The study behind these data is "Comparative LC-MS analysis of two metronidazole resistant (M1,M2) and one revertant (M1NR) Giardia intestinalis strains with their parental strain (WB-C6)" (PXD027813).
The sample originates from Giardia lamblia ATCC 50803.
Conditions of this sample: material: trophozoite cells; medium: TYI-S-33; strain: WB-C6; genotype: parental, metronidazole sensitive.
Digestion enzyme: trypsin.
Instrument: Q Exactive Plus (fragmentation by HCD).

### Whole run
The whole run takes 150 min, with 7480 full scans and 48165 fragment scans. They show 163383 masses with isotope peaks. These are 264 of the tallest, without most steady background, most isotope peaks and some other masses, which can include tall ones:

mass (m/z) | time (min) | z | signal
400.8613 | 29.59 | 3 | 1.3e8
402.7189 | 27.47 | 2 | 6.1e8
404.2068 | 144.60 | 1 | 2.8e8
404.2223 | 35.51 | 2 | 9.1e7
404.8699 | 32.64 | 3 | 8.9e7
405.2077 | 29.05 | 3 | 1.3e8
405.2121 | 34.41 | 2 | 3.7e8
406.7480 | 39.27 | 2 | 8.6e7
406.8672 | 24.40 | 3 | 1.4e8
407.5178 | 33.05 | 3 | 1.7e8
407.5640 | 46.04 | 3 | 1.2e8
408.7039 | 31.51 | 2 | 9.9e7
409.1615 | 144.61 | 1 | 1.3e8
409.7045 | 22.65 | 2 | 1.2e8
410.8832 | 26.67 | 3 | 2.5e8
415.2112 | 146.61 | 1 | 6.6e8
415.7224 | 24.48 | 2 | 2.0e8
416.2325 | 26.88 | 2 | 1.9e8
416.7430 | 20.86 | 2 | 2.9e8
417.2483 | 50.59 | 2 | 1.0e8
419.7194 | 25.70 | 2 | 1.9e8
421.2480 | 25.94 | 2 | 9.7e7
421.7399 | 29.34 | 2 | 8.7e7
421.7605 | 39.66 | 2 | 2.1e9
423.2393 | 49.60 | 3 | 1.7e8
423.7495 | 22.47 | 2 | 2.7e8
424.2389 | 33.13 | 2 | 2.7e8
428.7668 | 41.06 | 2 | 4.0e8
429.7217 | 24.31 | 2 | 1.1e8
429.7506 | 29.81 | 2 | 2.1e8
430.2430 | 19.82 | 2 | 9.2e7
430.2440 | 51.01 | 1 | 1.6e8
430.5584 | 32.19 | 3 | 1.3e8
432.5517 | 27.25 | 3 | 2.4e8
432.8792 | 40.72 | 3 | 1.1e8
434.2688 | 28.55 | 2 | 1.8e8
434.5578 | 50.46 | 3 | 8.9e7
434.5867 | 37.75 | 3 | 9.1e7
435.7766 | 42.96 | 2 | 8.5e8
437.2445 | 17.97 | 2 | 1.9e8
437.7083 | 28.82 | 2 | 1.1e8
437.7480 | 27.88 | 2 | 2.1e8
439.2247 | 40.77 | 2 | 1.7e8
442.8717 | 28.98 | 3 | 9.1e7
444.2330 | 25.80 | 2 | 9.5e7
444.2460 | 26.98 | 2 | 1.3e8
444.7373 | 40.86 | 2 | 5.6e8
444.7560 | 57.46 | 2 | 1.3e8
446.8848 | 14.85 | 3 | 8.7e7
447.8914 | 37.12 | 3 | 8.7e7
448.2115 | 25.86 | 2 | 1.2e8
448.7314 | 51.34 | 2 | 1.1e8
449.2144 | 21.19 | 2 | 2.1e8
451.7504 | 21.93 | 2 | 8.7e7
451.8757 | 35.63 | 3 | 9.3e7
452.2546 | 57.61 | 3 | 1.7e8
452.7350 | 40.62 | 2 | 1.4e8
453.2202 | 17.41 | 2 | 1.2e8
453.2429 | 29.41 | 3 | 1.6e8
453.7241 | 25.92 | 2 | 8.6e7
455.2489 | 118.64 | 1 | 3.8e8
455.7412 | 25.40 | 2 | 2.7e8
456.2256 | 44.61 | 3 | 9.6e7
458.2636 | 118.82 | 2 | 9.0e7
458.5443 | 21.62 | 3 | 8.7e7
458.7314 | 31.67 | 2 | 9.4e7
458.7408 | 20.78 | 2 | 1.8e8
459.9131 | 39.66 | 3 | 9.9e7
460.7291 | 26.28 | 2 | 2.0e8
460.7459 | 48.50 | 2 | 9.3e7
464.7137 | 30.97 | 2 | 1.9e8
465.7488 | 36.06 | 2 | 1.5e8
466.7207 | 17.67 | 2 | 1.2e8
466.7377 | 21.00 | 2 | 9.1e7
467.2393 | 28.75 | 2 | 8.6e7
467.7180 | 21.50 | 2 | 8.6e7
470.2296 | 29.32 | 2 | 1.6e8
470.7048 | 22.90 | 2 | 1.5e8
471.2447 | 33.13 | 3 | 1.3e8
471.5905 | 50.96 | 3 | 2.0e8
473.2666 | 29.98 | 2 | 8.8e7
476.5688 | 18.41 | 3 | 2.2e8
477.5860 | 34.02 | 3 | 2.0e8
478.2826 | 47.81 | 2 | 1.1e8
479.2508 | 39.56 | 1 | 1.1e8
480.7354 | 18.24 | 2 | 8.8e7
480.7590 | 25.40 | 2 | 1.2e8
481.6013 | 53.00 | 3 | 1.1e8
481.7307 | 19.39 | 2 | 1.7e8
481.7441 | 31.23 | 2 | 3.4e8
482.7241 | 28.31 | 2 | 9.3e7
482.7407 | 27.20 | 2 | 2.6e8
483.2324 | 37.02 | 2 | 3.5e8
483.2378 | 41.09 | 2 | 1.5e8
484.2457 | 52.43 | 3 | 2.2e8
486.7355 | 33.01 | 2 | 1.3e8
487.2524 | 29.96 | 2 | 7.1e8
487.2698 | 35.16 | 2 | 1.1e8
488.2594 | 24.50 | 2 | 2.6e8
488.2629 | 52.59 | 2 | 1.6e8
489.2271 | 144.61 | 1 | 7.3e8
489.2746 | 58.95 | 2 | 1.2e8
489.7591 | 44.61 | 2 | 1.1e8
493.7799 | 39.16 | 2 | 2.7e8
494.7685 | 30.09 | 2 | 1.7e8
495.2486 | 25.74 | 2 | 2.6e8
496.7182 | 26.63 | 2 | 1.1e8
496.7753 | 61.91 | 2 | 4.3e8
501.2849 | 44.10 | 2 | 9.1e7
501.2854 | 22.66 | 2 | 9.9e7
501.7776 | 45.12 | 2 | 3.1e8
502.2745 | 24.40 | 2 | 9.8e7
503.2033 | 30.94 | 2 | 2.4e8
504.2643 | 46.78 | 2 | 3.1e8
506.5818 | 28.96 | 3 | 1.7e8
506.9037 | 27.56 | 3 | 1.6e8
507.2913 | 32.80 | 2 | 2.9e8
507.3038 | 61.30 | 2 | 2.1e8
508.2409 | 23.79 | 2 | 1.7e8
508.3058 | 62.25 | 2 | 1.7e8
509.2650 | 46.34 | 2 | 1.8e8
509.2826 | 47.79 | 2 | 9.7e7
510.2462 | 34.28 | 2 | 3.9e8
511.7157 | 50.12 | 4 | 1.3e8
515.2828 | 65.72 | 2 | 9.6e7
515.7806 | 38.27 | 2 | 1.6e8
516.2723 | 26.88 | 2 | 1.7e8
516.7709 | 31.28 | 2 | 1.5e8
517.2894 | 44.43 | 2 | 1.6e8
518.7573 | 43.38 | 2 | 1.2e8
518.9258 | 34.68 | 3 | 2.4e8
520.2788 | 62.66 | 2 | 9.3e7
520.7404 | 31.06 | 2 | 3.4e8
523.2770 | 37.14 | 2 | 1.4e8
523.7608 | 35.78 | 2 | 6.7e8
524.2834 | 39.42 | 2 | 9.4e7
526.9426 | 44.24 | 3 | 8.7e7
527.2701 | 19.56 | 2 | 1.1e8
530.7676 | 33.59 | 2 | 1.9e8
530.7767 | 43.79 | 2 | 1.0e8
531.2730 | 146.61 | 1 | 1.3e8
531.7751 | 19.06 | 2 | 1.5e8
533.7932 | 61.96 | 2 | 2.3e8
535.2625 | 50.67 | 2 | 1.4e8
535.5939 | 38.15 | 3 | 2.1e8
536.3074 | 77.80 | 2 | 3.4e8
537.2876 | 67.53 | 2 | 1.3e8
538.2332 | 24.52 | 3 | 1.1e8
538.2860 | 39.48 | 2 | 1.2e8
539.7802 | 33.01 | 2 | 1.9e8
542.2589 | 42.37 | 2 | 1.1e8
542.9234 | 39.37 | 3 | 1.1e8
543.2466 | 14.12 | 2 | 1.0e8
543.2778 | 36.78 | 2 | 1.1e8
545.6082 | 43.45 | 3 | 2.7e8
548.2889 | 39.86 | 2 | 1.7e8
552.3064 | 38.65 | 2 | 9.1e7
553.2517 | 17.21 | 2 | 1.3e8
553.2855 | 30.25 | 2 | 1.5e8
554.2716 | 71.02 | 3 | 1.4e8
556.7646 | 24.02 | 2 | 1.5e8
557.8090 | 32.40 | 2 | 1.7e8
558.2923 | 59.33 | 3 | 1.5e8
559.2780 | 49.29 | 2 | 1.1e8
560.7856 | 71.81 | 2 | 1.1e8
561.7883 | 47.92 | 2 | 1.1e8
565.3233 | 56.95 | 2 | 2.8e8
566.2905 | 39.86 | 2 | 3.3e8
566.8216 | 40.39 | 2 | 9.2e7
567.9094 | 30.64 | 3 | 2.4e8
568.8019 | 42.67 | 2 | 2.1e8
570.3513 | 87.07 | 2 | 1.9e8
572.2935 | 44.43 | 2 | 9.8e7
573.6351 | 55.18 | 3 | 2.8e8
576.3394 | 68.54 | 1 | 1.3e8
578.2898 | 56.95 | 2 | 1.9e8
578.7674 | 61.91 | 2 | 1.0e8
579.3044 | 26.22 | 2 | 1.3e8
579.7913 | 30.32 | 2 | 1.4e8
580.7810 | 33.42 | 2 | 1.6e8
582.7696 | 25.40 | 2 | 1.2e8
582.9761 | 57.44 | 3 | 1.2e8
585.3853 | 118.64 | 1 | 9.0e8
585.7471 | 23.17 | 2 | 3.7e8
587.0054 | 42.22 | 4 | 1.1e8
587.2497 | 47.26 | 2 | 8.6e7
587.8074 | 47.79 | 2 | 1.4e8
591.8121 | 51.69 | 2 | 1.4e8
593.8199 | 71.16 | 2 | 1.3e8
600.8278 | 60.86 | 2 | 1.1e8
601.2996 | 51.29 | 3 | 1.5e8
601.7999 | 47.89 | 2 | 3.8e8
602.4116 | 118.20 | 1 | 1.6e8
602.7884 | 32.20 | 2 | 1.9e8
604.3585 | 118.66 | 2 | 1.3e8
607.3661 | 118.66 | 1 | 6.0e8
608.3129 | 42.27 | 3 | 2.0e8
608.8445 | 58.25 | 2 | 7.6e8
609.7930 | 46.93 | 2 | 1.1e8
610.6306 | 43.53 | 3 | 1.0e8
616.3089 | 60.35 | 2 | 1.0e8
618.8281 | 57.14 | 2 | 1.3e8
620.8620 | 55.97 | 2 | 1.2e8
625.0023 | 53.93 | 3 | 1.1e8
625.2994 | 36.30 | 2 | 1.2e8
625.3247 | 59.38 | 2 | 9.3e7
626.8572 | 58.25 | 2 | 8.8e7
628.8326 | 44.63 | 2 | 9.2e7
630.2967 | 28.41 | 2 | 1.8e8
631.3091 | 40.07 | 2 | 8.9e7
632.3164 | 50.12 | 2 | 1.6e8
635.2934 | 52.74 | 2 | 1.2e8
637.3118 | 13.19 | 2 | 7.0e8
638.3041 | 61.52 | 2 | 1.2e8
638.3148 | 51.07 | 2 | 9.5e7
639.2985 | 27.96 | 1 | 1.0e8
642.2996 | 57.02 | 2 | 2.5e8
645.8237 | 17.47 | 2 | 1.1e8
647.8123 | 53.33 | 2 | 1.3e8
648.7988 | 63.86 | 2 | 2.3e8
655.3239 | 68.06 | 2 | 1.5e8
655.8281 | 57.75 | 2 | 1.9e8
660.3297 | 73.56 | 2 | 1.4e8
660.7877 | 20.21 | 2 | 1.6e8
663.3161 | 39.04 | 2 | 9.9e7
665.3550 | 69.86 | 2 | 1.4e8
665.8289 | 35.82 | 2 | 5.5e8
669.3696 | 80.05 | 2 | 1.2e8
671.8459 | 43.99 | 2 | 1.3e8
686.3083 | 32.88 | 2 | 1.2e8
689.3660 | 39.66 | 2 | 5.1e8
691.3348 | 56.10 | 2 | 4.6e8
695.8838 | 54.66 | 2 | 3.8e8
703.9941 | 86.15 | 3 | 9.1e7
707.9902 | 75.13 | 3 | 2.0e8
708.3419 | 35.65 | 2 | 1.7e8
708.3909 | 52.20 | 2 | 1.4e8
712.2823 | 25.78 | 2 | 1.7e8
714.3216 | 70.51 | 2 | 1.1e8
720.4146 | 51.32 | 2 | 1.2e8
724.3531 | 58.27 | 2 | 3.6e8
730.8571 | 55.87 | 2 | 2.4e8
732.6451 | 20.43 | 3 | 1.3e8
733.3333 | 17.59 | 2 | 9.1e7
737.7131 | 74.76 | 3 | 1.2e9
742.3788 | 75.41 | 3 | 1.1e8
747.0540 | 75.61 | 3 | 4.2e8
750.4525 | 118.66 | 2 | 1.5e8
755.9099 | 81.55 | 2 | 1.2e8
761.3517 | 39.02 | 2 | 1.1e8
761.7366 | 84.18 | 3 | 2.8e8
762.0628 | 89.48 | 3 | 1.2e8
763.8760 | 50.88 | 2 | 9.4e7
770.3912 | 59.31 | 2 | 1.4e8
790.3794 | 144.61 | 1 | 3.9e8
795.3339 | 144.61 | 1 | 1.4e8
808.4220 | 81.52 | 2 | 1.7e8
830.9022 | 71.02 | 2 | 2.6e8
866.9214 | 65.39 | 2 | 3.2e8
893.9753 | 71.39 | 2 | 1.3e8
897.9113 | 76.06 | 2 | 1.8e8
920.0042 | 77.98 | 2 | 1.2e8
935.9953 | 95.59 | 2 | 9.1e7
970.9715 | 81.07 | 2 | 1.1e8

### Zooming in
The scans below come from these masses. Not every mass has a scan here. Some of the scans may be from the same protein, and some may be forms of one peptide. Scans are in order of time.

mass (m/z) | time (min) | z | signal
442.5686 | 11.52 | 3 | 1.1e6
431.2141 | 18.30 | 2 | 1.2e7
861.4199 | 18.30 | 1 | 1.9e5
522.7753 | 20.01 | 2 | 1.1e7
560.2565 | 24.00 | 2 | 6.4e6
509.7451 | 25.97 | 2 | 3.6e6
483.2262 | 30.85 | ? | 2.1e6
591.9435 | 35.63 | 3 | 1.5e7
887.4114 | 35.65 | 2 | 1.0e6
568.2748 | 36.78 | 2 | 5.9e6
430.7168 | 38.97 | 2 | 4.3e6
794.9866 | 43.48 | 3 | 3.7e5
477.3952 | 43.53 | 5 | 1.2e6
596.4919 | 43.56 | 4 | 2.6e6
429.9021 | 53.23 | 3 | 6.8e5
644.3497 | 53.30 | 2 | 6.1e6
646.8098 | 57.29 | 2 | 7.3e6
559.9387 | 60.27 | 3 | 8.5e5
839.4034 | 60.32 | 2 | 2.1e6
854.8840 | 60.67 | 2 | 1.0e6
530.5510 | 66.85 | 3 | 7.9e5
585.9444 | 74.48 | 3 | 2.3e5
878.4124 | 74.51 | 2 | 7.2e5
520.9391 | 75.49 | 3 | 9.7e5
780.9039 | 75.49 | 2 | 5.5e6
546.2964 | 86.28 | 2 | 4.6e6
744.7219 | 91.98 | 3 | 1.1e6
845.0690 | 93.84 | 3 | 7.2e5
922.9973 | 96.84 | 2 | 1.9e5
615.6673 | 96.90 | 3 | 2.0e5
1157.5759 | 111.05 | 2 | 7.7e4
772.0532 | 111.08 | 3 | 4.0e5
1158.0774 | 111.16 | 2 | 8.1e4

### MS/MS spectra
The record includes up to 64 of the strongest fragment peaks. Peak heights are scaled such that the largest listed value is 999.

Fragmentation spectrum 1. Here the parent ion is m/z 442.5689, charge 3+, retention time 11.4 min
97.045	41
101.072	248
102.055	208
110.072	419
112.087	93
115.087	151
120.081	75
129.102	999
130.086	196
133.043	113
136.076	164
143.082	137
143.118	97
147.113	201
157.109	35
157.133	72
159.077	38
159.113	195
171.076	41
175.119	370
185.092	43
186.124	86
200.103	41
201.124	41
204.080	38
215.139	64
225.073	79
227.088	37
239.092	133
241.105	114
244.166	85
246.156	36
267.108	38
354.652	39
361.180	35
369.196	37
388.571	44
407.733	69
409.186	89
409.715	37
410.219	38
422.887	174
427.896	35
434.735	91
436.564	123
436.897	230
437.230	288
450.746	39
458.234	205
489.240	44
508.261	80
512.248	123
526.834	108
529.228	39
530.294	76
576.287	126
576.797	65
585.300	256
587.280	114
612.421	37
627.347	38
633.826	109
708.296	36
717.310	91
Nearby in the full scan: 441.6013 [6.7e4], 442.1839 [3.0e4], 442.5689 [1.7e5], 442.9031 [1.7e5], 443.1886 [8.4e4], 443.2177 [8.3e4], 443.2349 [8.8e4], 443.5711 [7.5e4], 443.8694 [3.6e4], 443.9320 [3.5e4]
Proposed peptide: RPEEVTRPGER (confidence 0.98)
Fragment assignments: 175.12 [y1], 437.23 [prec-17^3+i], 585.30 [y10^2], 436.90 [prec-17^3], 102.06 [imm(E)], 458.23 [y4], 576.29 [b10^2], 512.25 [b4], 436.56 [prec-18^3], 112.09 [imm(R-17)], 434.74 [b7^2], 407.73 [y7^2], 576.80 [y10-17^2], 361.18 [y3], 157.11 [y1-18]

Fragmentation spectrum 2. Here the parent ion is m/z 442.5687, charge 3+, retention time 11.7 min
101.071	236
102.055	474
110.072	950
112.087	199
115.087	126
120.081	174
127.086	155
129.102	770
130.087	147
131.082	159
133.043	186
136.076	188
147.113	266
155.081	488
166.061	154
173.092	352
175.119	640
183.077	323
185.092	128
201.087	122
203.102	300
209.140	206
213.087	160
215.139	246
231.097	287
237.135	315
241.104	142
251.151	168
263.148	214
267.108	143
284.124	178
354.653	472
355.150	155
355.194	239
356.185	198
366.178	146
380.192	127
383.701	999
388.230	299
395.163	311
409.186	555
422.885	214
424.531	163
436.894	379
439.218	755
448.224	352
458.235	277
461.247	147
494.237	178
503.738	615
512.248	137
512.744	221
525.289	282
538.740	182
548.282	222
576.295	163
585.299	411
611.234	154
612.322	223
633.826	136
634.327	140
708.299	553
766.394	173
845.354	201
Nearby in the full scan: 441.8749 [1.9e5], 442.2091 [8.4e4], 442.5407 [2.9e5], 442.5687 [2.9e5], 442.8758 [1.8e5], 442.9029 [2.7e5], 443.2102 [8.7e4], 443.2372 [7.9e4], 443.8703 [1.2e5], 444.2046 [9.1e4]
The same precursor as scan 1 and at about the same time. Recurring here: scan 1's b4, b10^2, y1, y4 and y10^2.
Proposed peptide: RPEEVTRPGER (confidence 0.65)
Fragment assignments: 175.12 [y1], 102.06 [imm(E)], 585.30 [y10^2], 436.89 [prec-17^3], 237.14 [b2-17], 458.24 [y4], 112.09 [imm(R-17)], 494.24 [b4-18], 576.30 [b10^2], 366.18 [b3-17], 512.25 [b4]

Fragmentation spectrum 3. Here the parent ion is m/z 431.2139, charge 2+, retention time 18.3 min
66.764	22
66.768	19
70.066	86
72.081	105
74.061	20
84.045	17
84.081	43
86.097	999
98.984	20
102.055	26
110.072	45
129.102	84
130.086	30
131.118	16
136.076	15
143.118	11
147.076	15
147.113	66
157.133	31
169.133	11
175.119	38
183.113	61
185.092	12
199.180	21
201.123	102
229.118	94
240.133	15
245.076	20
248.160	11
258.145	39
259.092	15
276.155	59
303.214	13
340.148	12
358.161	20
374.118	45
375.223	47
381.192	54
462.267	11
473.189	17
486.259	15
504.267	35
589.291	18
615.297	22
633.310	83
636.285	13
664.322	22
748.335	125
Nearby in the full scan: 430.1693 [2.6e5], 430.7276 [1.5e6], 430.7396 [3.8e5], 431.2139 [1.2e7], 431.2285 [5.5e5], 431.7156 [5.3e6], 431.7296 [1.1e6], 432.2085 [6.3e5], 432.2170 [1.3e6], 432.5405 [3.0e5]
Proposed peptide: LDEEVEK (confidence 0.99)
Fragment assignments: 86.10 [imm(L/I)], 748.34 [y6], 72.08 [imm(V)], 201.12 [a2], 229.12 [b2], 129.10 [y1-18], 633.31 [y5], 147.11 [y1], 276.16 [y2], 375.22 [y3], 374.12 [int DEE], 84.08 [imm(K-17)], 258.15 [y2-18], 504.27 [y4], 130.09 [y1-17], 102.06 [imm(E)], 615.30 [y5-18], 245.08 [int DE], 358.16 [b3], 473.19 [int DEEV], 84.05 [imm(E-18)], 486.26 [y4-18], 259.09 [int EE], 340.15 [b3-18]

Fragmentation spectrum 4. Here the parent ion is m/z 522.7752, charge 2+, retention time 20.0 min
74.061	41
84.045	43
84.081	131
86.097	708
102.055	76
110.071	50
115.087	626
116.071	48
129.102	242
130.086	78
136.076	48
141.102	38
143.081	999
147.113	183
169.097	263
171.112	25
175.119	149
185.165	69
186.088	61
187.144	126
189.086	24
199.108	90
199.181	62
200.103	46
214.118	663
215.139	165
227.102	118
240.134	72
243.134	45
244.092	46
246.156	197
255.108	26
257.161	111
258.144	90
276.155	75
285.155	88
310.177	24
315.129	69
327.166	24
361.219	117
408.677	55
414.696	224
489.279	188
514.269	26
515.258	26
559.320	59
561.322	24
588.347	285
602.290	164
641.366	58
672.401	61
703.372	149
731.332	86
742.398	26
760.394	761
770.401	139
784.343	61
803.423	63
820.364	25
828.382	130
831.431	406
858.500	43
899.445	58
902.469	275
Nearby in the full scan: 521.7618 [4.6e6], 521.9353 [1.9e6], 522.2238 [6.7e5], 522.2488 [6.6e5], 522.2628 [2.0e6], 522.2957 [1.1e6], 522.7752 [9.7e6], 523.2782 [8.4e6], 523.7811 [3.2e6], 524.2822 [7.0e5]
Proposed peptide: AAAAGDVQSVR (confidence 0.99)
Fragment assignments: 143.08 [b2], 760.39 [y7], 214.12 [b3], 115.09 [a2], 831.43 [y8], 588.35 [y5], 902.47 [y9], 489.28 [y4], 703.37 [y6], 175.12 [y1], 361.22 [y3], 257.16 [y2-17], 285.16 [b4], 315.13 [int AAGD], 200.10 [int AAG], 244.09 [int AGD], 84.05 [imm(Q-17)]

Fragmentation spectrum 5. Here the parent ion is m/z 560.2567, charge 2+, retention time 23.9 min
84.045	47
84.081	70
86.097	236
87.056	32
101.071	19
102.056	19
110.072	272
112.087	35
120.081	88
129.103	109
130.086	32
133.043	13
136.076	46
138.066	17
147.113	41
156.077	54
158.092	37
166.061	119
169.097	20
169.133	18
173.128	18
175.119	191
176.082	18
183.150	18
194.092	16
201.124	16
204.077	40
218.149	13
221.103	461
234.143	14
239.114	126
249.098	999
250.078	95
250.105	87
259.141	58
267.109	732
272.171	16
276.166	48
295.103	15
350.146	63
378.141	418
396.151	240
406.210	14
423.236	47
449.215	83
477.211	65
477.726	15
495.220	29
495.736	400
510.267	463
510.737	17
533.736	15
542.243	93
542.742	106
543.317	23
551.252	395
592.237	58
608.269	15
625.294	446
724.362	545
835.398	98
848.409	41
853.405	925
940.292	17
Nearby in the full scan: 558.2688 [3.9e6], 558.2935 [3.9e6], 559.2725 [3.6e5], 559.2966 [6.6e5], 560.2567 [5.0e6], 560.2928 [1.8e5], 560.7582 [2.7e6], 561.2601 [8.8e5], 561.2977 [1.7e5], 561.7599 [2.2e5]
Proposed peptide: EHEVDSFTR (confidence 0.99)
Fragment assignments: 249.10 [b2-18], 853.41 [y7], 267.11 [b2], 724.36 [y6], 510.27 [y4], 625.29 [y5], 378.14 [b3-18], 495.74 [y8^2], 551.25 [prec-18^2], 110.07 [imm(H)], 396.15 [b3], 175.12 [y1], 239.11 [a2], 835.40 [y7-18], 120.08 [imm(F)], 477.21 [b4-18], 259.14 [y2-17], 592.24 [b5-18], 276.17 [y2], 84.05 [imm(E-18)], 423.24 [y3], 158.09 [y1-17], 112.09 [imm(R-17)], 495.22 [b4], 102.06 [a1], 608.27 [y5-17], 406.21 [y3-17]

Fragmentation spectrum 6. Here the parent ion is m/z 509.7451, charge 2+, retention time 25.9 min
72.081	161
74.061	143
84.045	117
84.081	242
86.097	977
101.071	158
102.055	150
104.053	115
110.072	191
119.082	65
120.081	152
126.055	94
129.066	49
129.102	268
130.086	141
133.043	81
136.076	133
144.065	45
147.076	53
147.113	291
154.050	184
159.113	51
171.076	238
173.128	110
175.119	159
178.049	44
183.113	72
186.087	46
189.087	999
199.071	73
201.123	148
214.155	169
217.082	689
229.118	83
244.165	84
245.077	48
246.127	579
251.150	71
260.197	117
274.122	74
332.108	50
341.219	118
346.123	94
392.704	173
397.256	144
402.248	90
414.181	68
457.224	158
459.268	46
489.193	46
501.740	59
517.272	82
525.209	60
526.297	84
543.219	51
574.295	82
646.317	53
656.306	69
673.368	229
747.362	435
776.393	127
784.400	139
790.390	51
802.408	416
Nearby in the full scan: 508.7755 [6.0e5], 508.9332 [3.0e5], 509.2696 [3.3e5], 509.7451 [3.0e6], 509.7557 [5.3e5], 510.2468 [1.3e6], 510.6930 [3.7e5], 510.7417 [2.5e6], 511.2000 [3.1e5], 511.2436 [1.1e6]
Proposed peptide: SEEFEHLK (confidence 0.99)
Fragment assignments: 189.09 [a2], 86.10 [imm(L/I)], 217.08 [b2], 802.41 [y6], 147.11 [y1], 129.10 [y1-18], 84.08 [imm(K-17)], 673.37 [y5], 110.07 [imm(H)], 392.70 [y6-18^2], 457.22 [y7-18^2], 120.08 [imm(F)], 102.06 [imm(E)], 397.26 [y3], 130.09 [y1-17], 784.40 [y6-18], 260.20 [y2], 84.05 [imm(E-18)], 346.12 [b3], 526.30 [y4], 199.07 [b2-18], 251.15 [int HL], 543.22 [int EFEH]

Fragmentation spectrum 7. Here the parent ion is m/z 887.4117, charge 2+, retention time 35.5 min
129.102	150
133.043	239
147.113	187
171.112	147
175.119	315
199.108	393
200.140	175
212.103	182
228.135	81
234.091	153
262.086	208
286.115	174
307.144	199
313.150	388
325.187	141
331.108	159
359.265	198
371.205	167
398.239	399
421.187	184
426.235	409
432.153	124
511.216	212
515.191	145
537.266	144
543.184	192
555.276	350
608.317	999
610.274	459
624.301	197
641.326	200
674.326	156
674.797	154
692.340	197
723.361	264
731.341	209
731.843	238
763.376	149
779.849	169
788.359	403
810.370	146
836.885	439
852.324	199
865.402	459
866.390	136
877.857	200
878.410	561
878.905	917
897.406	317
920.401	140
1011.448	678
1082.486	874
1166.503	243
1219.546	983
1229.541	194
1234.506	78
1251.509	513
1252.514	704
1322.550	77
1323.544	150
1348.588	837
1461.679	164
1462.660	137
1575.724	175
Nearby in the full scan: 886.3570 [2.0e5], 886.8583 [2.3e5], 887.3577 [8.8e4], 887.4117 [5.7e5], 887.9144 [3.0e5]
Proposed peptide: TPNIEHANSSDGYNVR (confidence 0.99)
Fragment assignments: 608.32 [y5], 1219.55 [y11], 878.91 [prec-17^2], 1082.49 [y10], 1348.59 [y12], 1011.45 [y9], 878.41 [prec-18^2], 610.27 [y11^2], 836.89 [y15^2], 426.24 [b4], 788.36 [y14^2], 398.24 [a4], 199.11 [b2], 313.15 [b3], 555.28 [b5], 897.41 [y8], 175.12 [y1], 1166.50 [b11], 731.84 [y13^2+i], 731.34 [y13^2], 692.34 [b6], 212.10 [int PN], 1575.72 [y14], 200.14 [int NI-28], 779.85 [y14-17^2], 371.21 [y3-17], 1461.68 [y13], 674.33 [b6-18], 674.80 [y12^2], 763.38 [b7], 171.11 [a2], 810.37 [y7], 537.27 [b5-18], 325.19 [int PNI], 228.14 [int NI]

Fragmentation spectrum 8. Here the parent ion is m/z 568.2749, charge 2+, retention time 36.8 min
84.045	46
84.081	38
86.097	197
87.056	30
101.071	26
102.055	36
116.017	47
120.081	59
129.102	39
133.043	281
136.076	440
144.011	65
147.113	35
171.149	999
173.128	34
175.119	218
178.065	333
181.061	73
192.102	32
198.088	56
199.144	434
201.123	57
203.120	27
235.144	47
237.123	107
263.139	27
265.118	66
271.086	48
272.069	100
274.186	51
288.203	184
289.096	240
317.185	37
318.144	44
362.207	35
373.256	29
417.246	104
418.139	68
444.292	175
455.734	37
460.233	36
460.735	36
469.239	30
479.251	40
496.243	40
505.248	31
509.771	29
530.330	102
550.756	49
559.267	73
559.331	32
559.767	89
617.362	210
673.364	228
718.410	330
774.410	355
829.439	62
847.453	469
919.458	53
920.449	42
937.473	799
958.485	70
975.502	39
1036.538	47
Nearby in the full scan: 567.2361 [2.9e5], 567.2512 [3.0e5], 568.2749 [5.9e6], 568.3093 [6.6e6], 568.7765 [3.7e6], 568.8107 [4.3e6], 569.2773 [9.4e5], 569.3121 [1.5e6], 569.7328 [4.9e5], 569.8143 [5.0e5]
Proposed peptide: C(+57.02)QETSIELR (confidence 0.99)
Fragment assignments: 847.45 [y7], 718.41 [y6], 133.04 [a1], 289.10 [b2], 175.12 [y1], 617.36 [y5], 86.10 [imm(L/I)], 288.20 [y2], 417.25 [y3], 530.33 [y4], 272.07 [b2-17], 559.77 [prec-17^2], 559.27 [prec-18^2], 958.49 [y8-17], 418.14 [b3], 829.44 [y7-18], 271.09 [b2-18], 84.05 [imm(E-18)], 479.25 [y8-18^2], 975.50 [y8], 102.06 [imm(E)], 101.07 [imm(Q)]

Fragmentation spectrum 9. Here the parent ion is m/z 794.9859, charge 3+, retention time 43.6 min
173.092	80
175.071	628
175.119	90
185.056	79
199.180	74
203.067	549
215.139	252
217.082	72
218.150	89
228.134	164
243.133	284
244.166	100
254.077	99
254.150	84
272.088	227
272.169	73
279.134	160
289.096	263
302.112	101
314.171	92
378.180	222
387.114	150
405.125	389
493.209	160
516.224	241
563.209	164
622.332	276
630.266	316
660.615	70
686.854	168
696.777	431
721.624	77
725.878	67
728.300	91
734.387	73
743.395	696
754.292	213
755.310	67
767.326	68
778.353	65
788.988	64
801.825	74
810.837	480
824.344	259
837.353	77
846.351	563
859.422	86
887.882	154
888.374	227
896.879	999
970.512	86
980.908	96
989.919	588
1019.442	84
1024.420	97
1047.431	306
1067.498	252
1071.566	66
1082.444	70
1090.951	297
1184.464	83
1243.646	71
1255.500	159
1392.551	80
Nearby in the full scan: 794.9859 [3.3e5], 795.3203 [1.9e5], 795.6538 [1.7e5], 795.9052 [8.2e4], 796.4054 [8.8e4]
Proposed peptide: DSSDWTALDHAC(+57.02)AEGHHDC(+57.02)AK (confidence 0.99)
Fragment assignments: 896.88 [y16^2], 175.07 [a2], 989.92 [y17^2], 846.35 [y15^2], 203.07 [b2], 810.84 [y14^2], 696.78 [y12^2], 405.13 [b4], 630.27 [y5], 1047.43 [y18^2], 1090.95 [y19^2], 824.34 [y7], 888.37 [y16-17^2], 272.09 [b3-18], 378.18 [y3], 754.29 [y13^2], 493.21 [y4], 1255.50 [y11], 887.88 [y16-18^2], 387.11 [b4-18], 302.11 [int DW], 1024.42 [y9], 980.91 [y17-18^2], 218.15 [y2], 1184.46 [y10], 1392.55 [y12], 173.09 [int TA], 185.06 [b2-18], 837.35 [y15-18^2], 801.83 [y14-18^2], 1082.44 [y19-17^2], 767.33 [y6], 788.99 [prec-18^3]

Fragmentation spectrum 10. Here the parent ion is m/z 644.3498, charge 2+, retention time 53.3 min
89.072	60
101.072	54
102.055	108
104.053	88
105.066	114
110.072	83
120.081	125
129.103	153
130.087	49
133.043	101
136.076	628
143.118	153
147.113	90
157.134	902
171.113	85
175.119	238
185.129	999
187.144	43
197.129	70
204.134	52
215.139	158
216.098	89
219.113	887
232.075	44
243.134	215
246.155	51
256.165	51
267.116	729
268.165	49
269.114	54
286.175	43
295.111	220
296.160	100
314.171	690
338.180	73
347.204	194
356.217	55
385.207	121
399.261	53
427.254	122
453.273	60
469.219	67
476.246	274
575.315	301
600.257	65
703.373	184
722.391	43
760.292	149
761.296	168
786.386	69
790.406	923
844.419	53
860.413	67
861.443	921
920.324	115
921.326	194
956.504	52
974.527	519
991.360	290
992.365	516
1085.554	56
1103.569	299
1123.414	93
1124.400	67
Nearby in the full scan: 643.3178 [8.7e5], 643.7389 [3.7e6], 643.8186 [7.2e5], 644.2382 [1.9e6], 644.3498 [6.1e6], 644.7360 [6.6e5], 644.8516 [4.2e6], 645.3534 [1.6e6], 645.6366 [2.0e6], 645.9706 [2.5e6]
Proposed peptide: ALELASQVETAR (confidence 0.99)
Fragment assignments: 185.13 [b2], 790.41 [y7], 861.44 [y8], 157.13 [a2], 314.17 [b3], 974.53 [y9], 575.32 [y5], 1103.57 [y10], 476.25 [y4], 175.12 [y1], 243.13 [int LE], 347.20 [y3], 703.37 [y6], 215.14 [int LE-28], 427.25 [b4], 102.06 [imm(E)], 296.16 [b3-18], 216.10 [int SQ], 1085.55 [y10-18], 356.22 [int LEL], 101.07 [imm(Q)], 844.42 [y8-17], 399.26 [a4], 246.16 [y2], 286.18 [a3]

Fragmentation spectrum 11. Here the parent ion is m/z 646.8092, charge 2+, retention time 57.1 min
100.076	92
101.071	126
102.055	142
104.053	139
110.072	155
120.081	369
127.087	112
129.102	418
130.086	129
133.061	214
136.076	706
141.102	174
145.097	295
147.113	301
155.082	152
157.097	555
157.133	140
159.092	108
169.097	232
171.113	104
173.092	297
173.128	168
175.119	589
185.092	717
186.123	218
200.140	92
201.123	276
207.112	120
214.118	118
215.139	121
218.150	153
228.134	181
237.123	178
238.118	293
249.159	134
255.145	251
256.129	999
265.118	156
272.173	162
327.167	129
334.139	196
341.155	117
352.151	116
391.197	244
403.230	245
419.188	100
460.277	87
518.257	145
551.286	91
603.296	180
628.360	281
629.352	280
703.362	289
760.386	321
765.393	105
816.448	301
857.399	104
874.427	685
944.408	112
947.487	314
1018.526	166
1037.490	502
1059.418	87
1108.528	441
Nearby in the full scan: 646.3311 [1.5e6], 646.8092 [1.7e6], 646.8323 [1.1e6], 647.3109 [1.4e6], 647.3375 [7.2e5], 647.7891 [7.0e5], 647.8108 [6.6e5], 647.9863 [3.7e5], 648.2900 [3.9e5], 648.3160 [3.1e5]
Proposed peptide: SPAYNIEDIDR (confidence 0.99)
Fragment assignments: 256.13 [b3], 185.09 [b2], 136.08 [imm(Y)], 874.43 [y7], 175.12 [y1], 157.10 [a2], 1037.49 [y8], 1108.53 [y9], 760.39 [y6], 238.12 [b3-18], 403.23 [y3], 391.20 [a4], 169.10 [int PA], 228.13 [a3], 603.30 [y10^2], 141.10 [int PA-28], 518.26 [y4], 102.06 [imm(E)], 857.40 [y7-17], 419.19 [b4]

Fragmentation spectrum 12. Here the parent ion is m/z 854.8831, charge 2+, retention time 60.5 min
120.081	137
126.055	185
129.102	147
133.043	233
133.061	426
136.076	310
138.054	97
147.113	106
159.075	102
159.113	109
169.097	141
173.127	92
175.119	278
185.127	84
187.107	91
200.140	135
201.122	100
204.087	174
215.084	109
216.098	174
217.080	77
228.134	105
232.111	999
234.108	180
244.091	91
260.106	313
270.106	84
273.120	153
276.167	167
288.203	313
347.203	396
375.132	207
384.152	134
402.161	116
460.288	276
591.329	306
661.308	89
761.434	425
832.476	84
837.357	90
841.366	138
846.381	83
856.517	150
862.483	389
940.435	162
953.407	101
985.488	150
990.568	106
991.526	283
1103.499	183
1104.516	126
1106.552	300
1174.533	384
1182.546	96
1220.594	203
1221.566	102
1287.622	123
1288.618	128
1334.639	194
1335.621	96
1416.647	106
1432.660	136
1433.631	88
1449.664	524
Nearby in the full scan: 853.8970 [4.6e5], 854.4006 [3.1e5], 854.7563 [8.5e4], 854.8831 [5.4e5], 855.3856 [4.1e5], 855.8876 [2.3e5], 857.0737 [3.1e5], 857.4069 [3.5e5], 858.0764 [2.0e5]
Proposed peptide: C(+57.02)VDNNDETGLMLATR (confidence 0.99)
Fragment assignments: 232.11 [a2], 1449.66 [y13], 761.43 [y7], 347.20 [y3], 862.48 [y8], 260.11 [b2], 591.33 [y5], 1106.55 [y10], 991.53 [y9], 175.12 [y1], 460.29 [y4], 133.04 [a1], 375.13 [b3], 1220.59 [y11], 1334.64 [y12], 276.17 [y2], 159.08 [int TG], 185.13 [int LA], 846.38 [prec-17^2]

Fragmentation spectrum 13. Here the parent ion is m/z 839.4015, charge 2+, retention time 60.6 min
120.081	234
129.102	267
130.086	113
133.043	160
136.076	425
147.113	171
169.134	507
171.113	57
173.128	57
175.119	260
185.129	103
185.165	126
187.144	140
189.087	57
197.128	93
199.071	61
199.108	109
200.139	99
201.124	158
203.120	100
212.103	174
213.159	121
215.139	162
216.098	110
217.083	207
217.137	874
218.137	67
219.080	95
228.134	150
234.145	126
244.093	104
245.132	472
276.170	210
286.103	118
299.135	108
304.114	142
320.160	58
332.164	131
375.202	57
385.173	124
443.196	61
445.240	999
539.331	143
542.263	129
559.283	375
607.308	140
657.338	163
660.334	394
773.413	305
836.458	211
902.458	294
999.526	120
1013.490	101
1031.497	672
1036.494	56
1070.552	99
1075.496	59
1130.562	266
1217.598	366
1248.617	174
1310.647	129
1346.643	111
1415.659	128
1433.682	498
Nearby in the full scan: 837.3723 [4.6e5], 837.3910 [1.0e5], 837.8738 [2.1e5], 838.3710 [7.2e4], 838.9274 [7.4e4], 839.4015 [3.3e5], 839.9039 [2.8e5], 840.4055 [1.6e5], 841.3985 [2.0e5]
Proposed peptide: IMSESVEELTNPNSK (confidence 0.99)
Fragment assignments: 445.24 [y4], 217.14 [a2], 1031.50 [y9], 1433.68 [y13], 245.13 [b2], 660.33 [y6], 559.28 [y5], 1217.60 [y11], 773.41 [y7], 902.46 [y8], 129.10 [y1-18], 1130.56 [y10], 217.08 [int SE], 212.10 [int NP], 147.11 [y1], 215.14 [int LT], 304.11 [int SES], 187.14 [int LT-28], 332.16 [b3], 1415.66 [y13-18], 234.15 [y2], 286.10 [int SES-18], 130.09 [y1-17], 1346.64 [y12], 216.10 [int TN], 299.14 [int PNS], 1013.49 [y9-18], 219.08 [int MS], 197.13 [int LT-18], 443.20 [b4-18], 199.07 [int SE-18], 189.09 [int SE-28]

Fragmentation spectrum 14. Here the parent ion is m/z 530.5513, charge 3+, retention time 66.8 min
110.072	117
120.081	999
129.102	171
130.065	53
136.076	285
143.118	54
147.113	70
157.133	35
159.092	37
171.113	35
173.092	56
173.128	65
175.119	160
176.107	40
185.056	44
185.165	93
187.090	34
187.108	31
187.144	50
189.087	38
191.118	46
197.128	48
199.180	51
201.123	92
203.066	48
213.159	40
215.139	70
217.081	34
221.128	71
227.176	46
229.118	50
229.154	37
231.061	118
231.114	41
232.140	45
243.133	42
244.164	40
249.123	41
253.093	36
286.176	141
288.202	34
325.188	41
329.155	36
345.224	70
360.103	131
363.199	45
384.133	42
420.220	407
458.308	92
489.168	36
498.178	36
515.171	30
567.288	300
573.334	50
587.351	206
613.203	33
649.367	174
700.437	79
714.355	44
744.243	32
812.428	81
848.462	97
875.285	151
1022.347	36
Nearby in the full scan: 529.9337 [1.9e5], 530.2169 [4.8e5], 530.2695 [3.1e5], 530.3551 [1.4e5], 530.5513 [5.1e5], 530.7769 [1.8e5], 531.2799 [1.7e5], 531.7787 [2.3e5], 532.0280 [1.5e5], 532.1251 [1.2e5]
Proposed peptide: MMDHMNDFFGSTR with an M+1 precursor (confidence 0.99)
Fragment assignments: 120.08 [imm(F)], 420.22 [y4], 567.29 [y5], 175.12 [y1], 875.29 [b7], 360.10 [b3-18], 110.07 [imm(H)], 363.20 [y3], 714.36 [y6], 384.13 [int MDH], 189.09 [int ST], 498.18 [int DHMN], 1022.35 [b8], 253.09 [int DH], 515.17 [b4]

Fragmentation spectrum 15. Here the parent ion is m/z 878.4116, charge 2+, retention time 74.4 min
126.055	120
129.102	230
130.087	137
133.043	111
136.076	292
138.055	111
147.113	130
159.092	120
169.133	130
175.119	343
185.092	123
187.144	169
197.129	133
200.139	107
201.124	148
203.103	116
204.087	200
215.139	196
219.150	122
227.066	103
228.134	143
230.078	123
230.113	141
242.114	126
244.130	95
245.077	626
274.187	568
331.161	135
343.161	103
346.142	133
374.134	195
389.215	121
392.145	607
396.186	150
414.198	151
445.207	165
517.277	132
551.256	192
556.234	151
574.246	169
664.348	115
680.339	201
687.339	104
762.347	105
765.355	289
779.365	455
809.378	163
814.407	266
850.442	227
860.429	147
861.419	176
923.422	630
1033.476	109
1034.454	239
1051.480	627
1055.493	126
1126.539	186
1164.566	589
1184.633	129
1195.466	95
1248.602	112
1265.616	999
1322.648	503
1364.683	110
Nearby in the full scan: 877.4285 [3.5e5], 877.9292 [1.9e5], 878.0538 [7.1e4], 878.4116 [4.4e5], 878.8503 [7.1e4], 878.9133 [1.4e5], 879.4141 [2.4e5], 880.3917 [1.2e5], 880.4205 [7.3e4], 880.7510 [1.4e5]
Proposed peptide: EDFVTLQNEYQDVR (confidence 0.99)
Fragment assignments: 1265.62 [y10], 923.42 [y7], 1051.48 [y8], 245.08 [b2], 392.15 [b3], 1164.57 [y9], 274.19 [y2], 175.12 [y1], 136.08 [imm(Y)], 1034.45 [y8-17], 680.34 [y5], 215.14 [int TL], 374.13 [b3-18], 187.14 [int TL-28], 574.25 [b5-18], 809.38 [y6], 201.12 [int VT], 197.13 [int TL-18], 517.28 [y4], 389.22 [y3], 1364.68 [y11], 1033.48 [y8-18], 687.34 [b6-18], 343.16 [int QDV], 227.07 [b2-18]

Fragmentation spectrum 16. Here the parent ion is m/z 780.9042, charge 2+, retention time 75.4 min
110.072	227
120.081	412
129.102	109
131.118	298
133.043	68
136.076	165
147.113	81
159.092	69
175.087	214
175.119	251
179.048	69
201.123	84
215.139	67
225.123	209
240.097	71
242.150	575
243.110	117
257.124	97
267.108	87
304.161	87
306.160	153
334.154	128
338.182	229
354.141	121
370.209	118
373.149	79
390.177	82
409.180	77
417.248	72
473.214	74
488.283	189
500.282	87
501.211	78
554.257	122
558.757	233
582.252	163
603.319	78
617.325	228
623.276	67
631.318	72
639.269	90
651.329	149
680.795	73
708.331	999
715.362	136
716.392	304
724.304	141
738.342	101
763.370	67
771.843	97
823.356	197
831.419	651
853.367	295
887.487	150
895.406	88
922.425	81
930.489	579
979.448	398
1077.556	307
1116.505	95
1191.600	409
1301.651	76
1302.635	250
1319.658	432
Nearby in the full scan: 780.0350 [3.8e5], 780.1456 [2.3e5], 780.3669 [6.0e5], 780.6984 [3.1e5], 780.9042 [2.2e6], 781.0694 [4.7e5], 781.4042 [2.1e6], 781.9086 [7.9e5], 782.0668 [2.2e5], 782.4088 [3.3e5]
Proposed peptide: IQQNFVDVEALER (confidence 0.99)
Fragment assignments: 831.42 [y7], 930.49 [y8], 242.15 [b2], 1319.66 [y11], 120.08 [imm(F)], 1191.60 [y10], 1077.56 [y9], 716.39 [y6], 175.12 [y1], 1302.64 [y11-17], 617.33 [y5], 225.12 [b2-17], 488.28 [y4], 651.33 [y11-18^2], 715.36 [y12-18^2], 370.21 [b3], 243.11 [int QN], 257.12 [int QQ], 304.16 [y2], 390.18 [int QNF], 1301.65 [y11-18], 631.32 [b5], 417.25 [y3]

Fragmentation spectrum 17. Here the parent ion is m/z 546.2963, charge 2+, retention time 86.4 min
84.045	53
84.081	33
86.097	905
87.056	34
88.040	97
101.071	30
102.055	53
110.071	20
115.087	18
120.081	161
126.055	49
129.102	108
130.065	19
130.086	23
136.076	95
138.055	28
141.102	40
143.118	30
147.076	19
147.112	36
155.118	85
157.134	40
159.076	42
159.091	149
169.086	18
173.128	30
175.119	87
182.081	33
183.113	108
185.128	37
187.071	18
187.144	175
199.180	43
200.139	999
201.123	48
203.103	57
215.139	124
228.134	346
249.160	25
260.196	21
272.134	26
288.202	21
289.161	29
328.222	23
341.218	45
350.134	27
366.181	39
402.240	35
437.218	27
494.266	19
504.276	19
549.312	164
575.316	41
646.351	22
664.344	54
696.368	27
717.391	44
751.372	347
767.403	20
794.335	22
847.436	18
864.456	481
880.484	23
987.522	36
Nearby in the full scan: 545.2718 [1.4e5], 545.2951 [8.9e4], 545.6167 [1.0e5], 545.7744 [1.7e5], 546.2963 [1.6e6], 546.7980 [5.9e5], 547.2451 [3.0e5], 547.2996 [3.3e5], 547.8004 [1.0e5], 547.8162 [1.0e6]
Proposed peptide: NIISDFINR (confidence 0.99)
Fragment assignments: 200.14 [a2], 86.10 [imm(L/I)], 864.46 [y7], 751.37 [y6], 228.13 [b2], 549.31 [y4], 120.08 [imm(F)], 183.11 [int IS-18], 88.04 [imm(D)], 175.12 [y1], 664.34 [y5], 201.12 [int IS], 341.22 [b3], 402.24 [y3], 87.06 [a1], 173.13 [int IS-28], 289.16 [y2], 350.13 [int SDF], 272.13 [y2-17], 847.44 [y7-17]

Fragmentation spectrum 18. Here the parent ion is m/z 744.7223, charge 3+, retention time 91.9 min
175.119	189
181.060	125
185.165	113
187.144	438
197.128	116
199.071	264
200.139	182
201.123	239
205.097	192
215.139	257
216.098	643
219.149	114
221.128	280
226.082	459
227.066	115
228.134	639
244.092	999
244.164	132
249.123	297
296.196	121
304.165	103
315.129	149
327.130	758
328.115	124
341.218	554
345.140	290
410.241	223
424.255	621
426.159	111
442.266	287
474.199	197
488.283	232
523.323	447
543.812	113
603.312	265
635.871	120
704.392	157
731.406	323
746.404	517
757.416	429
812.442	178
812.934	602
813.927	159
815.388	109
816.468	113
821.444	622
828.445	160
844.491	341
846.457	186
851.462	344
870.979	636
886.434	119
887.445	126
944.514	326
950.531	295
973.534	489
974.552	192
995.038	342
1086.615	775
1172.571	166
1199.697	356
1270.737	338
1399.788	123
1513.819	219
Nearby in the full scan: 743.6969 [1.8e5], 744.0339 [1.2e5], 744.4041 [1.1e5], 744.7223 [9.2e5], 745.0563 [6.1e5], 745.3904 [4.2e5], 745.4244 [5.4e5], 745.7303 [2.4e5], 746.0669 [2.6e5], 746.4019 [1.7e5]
Proposed peptide: NETFVQNEAILELKDELAR (confidence 0.99)
Fragment assignments: 244.09 [b2], 1086.62 [y9], 327.13 [b3-18], 216.10 [a2], 228.13 [int VQ], 870.98 [y15^2], 821.44 [y14^2], 812.93 [y14-17^2], 973.53 [y8], 226.08 [b2-18], 757.42 [y13^2], 1199.70 [y10], 995.04 [y17^2], 844.49 [y7], 1270.74 [y11], 944.51 [y16^2], 731.41 [y6], 249.12 [int TF], 345.14 [b3], 221.13 [int TF-28], 603.31 [y5], 488.28 [y4], 1513.82 [y13], 474.20 [b4-18], 175.12 [y1], 200.14 [int VQ-28], 812.44 [y14-18^2], 315.13 [int NEA], 328.12 [b3-17], 1399.79 [y12], 635.87 [y11^2], 227.07 [b2-17], 543.81 [y9^2]

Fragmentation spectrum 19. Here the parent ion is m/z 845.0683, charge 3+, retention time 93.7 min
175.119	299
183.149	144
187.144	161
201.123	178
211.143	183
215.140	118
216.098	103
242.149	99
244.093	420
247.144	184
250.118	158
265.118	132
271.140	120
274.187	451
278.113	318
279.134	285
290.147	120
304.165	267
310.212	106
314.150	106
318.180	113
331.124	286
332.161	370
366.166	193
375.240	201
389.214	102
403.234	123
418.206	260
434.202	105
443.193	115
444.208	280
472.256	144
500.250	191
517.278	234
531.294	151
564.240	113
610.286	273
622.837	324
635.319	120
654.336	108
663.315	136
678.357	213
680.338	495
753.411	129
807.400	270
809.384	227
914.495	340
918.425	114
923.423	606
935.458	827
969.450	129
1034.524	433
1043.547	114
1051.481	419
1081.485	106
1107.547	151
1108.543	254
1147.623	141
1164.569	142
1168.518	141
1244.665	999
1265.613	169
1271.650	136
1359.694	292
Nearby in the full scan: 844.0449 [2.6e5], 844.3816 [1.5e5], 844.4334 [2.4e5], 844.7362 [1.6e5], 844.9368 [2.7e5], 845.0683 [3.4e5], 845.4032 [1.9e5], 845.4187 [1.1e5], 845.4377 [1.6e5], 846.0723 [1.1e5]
Proposed peptide: EYENLKEDFVTLQNEYQDVR with an M+1 precursor (confidence 0.99)
Fragment assignments: 923.42 [y7], 680.34 [y5], 274.19 [y2], 1051.48 [y8], 332.16 [y5-17^2], 175.12 [y1], 517.28 [y4], 809.38 [y6], 500.25 [y4-17], 1265.61 [y10], 1164.57 [y9], 1168.52 [b9], 663.32 [y5-17], 265.12 [a2], 918.43 [b15-17^2], 389.21 [y3]

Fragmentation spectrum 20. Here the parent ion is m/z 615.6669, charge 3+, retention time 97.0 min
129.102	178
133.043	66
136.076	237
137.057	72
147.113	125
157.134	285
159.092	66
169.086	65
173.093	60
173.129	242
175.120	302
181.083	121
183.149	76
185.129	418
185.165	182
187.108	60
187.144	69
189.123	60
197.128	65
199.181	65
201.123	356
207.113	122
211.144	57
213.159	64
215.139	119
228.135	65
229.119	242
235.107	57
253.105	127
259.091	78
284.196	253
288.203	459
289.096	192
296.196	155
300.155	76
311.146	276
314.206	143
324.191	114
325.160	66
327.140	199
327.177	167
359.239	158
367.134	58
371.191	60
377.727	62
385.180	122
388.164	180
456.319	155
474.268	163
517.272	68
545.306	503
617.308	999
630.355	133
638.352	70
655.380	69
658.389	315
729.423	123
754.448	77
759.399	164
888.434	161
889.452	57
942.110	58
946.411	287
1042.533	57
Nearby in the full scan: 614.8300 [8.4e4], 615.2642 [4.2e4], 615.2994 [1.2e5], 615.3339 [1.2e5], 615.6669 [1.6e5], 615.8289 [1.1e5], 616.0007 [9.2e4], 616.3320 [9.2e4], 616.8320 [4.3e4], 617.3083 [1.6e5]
Proposed peptide: AIVIAESFGNNAIADALR (confidence 0.99)
Fragment assignments: 545.31 [y5], 288.20 [y2], 185.13 [b2], 658.39 [y6], 175.12 [y1], 157.13 [a2], 284.20 [b3], 474.27 [y4], 359.24 [y3], 729.42 [y7], 300.16 [int IAD], 371.19 [int AIAD]

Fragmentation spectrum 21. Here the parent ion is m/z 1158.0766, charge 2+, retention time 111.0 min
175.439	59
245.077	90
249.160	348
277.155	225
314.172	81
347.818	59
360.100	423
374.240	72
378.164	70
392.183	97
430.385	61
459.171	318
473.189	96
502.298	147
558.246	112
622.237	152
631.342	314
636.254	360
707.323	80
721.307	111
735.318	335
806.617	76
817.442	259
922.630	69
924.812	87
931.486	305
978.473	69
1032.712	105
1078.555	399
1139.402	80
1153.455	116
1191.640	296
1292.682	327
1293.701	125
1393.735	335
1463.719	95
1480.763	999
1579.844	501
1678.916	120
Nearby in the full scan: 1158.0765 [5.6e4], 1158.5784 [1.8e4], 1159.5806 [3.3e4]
Proposed peptide: YIDEDVVSTTLFNSVEQNLK with an M+1 precursor (confidence 0.99)
Fragment assignments: 1480.76 [y13], 1579.84 [y14], 1078.56 [y9], 636.25 [b5], 249.16 [a2], 1393.74 [y12], 735.32 [b6], 1292.68 [y11], 459.17 [int DEDV], 631.34 [y5], 931.49 [y8], 1191.64 [y10], 817.44 [y7], 277.16 [b2], 502.30 [y4], 1678.92 [y15], 392.18 [b3], 473.19 [int IDED], 245.08 [int DE], 314.17 [int DVV], 707.32 [a6], 374.24 [y3]

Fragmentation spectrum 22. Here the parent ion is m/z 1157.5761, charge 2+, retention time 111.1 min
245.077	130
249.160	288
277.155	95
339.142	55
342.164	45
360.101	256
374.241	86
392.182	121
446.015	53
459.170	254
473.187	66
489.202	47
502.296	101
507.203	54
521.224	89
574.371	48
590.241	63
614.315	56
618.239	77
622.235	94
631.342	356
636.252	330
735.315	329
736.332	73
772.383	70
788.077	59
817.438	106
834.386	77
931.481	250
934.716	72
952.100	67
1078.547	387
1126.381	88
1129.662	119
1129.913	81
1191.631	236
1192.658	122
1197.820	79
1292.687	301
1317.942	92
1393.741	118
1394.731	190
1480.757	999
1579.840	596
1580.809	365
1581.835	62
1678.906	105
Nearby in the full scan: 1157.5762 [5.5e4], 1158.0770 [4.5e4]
Proposed peptide: YIDEDVVSTTLFNSVEQNLK (confidence 0.99)
Fragment assignments: 1480.76 [y13], 1579.84 [y14], 1078.55 [y9], 631.34 [y5], 636.25 [b5], 735.32 [b6], 1292.69 [y11], 249.16 [a2], 360.10 [int DED], 459.17 [int DEDV], 931.48 [y8], 1191.63 [y10], 245.08 [int DE], 392.18 [b3], 1393.74 [y12], 817.44 [y7], 1678.91 [y15], 502.30 [y4], 277.16 [b2], 521.22 [b4], 374.24 [y3], 618.24 [b5-18], 834.39 [b7], 473.19 [int IDED], 614.32 [y5-17]

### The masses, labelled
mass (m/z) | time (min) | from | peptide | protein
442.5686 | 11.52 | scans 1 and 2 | RPEEVTRPGER | Disc-associated protein (E2RTV5)
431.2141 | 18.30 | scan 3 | LDEEVEK | Ankyrin repeat protein 1 (A8BQQ3)
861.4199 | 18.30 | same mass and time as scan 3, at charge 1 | LDEEVEK | Ankyrin repeat protein 1 (A8BQQ3)
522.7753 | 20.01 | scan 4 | AAAAGDVQSVR | Ankyrin repeat protein 1 (A8BQQ3)
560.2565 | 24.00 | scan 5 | EHEVDSFTR | Disc-associated protein (E2RTV5)
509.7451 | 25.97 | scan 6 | SEEFEHLK | Ankyrin repeat protein 1 (A8BQQ3)
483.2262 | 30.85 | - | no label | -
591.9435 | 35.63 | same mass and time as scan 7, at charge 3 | TPNIEHANSSDGYNVR | Disc-associated protein (E2RTV5)
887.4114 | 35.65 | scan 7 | TPNIEHANSSDGYNVR | Disc-associated protein (E2RTV5)
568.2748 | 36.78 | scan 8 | C(+57.02)QETSIELR | Ankyrin repeat protein 1 (A8BQQ3)
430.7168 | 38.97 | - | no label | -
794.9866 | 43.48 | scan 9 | DSSDWTALDHAC(+57.02)AEGHHDC(+57.02)AK | Ankyrin repeat protein 1 (A8BQQ3)
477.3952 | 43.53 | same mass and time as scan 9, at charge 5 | DSSDWTALDHAC(+57.02)AEGHHDC(+57.02)AK | Ankyrin repeat protein 1 (A8BQQ3)
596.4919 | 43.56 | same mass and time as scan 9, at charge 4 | DSSDWTALDHAC(+57.02)AEGHHDC(+57.02)AK | Ankyrin repeat protein 1 (A8BQQ3)
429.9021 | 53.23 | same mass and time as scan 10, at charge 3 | ALELASQVETAR | Ankyrin repeat protein 1 (A8BQQ3)
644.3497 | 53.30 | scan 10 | ALELASQVETAR | Ankyrin repeat protein 1 (A8BQQ3)
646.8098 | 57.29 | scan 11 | SPAYNIEDIDR | Ankyrin repeat protein 1 (A8BQQ3)
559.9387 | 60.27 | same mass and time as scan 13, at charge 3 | IMSESVEELTNPNSK | Ankyrin repeat protein 1 (A8BQQ3)
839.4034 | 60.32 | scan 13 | IMSESVEELTNPNSK | Ankyrin repeat protein 1 (A8BQQ3)
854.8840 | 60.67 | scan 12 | C(+57.02)VDNNDETGLMLATR | Ankyrin repeat protein 1 (A8BQQ3)
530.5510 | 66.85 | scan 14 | MMDHMNDFFGSTR with an M+1 precursor | Disc-associated protein (E2RTV5)
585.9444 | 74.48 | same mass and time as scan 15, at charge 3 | EDFVTLQNEYQDVR | Ankyrin repeat protein 1 (A8BQQ3)
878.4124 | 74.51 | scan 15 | EDFVTLQNEYQDVR | Ankyrin repeat protein 1 (A8BQQ3)
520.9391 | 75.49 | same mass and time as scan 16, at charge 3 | IQQNFVDVEALER | Ankyrin repeat protein 1 (A8BQQ3)
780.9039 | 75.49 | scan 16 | IQQNFVDVEALER | Ankyrin repeat protein 1 (A8BQQ3)
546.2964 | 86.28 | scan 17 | NIISDFINR | Ankyrin repeat protein 1 (A8BQQ3)
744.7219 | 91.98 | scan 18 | NETFVQNEAILELKDELAR | Ankyrin repeat protein 1 (A8BQQ3)
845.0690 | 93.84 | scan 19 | EYENLKEDFVTLQNEYQDVR with an M+1 precursor | Ankyrin repeat protein 1 (A8BQQ3)
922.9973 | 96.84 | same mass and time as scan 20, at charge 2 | AIVIAESFGNNAIADALR | Ankyrin repeat protein 1 (A8BQQ3)
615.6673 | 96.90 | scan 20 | AIVIAESFGNNAIADALR | Ankyrin repeat protein 1 (A8BQQ3)
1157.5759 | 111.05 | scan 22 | YIDEDVVSTTLFNSVEQNLK | Ankyrin repeat protein 1 (A8BQQ3)
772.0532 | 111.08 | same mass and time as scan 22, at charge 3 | YIDEDVVSTTLFNSVEQNLK | Ankyrin repeat protein 1 (A8BQQ3)
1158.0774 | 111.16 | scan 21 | YIDEDVVSTTLFNSVEQNLK with an M+1 precursor | Ankyrin repeat protein 1 (A8BQQ3)

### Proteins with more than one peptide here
- Scans 1, 5, 7 and 14: 4 peptides of Disc-associated protein (GL50803_0016424, E2RTV5). These scans cover residues 4-30, 60-72 and 157-165 of its 252 residues. Scan 2 may belong here too.
- Scans 3, 4, 6, 8, 9, 10, 11, 12, 13, 15, 16, 17, 18, 19, 20, 21 and 22: 16 peptides of Ankyrin repeat protein 1 (GL50803_008174, A8BQQ3). These scans cover residues 31-45, 126-146, 151-179, 195-203, 223-234, 265-284, 289-303, 328-334, 338-357, 374-386, 410-428, 455-462, 612-622 and 779-787 of its 834 residues.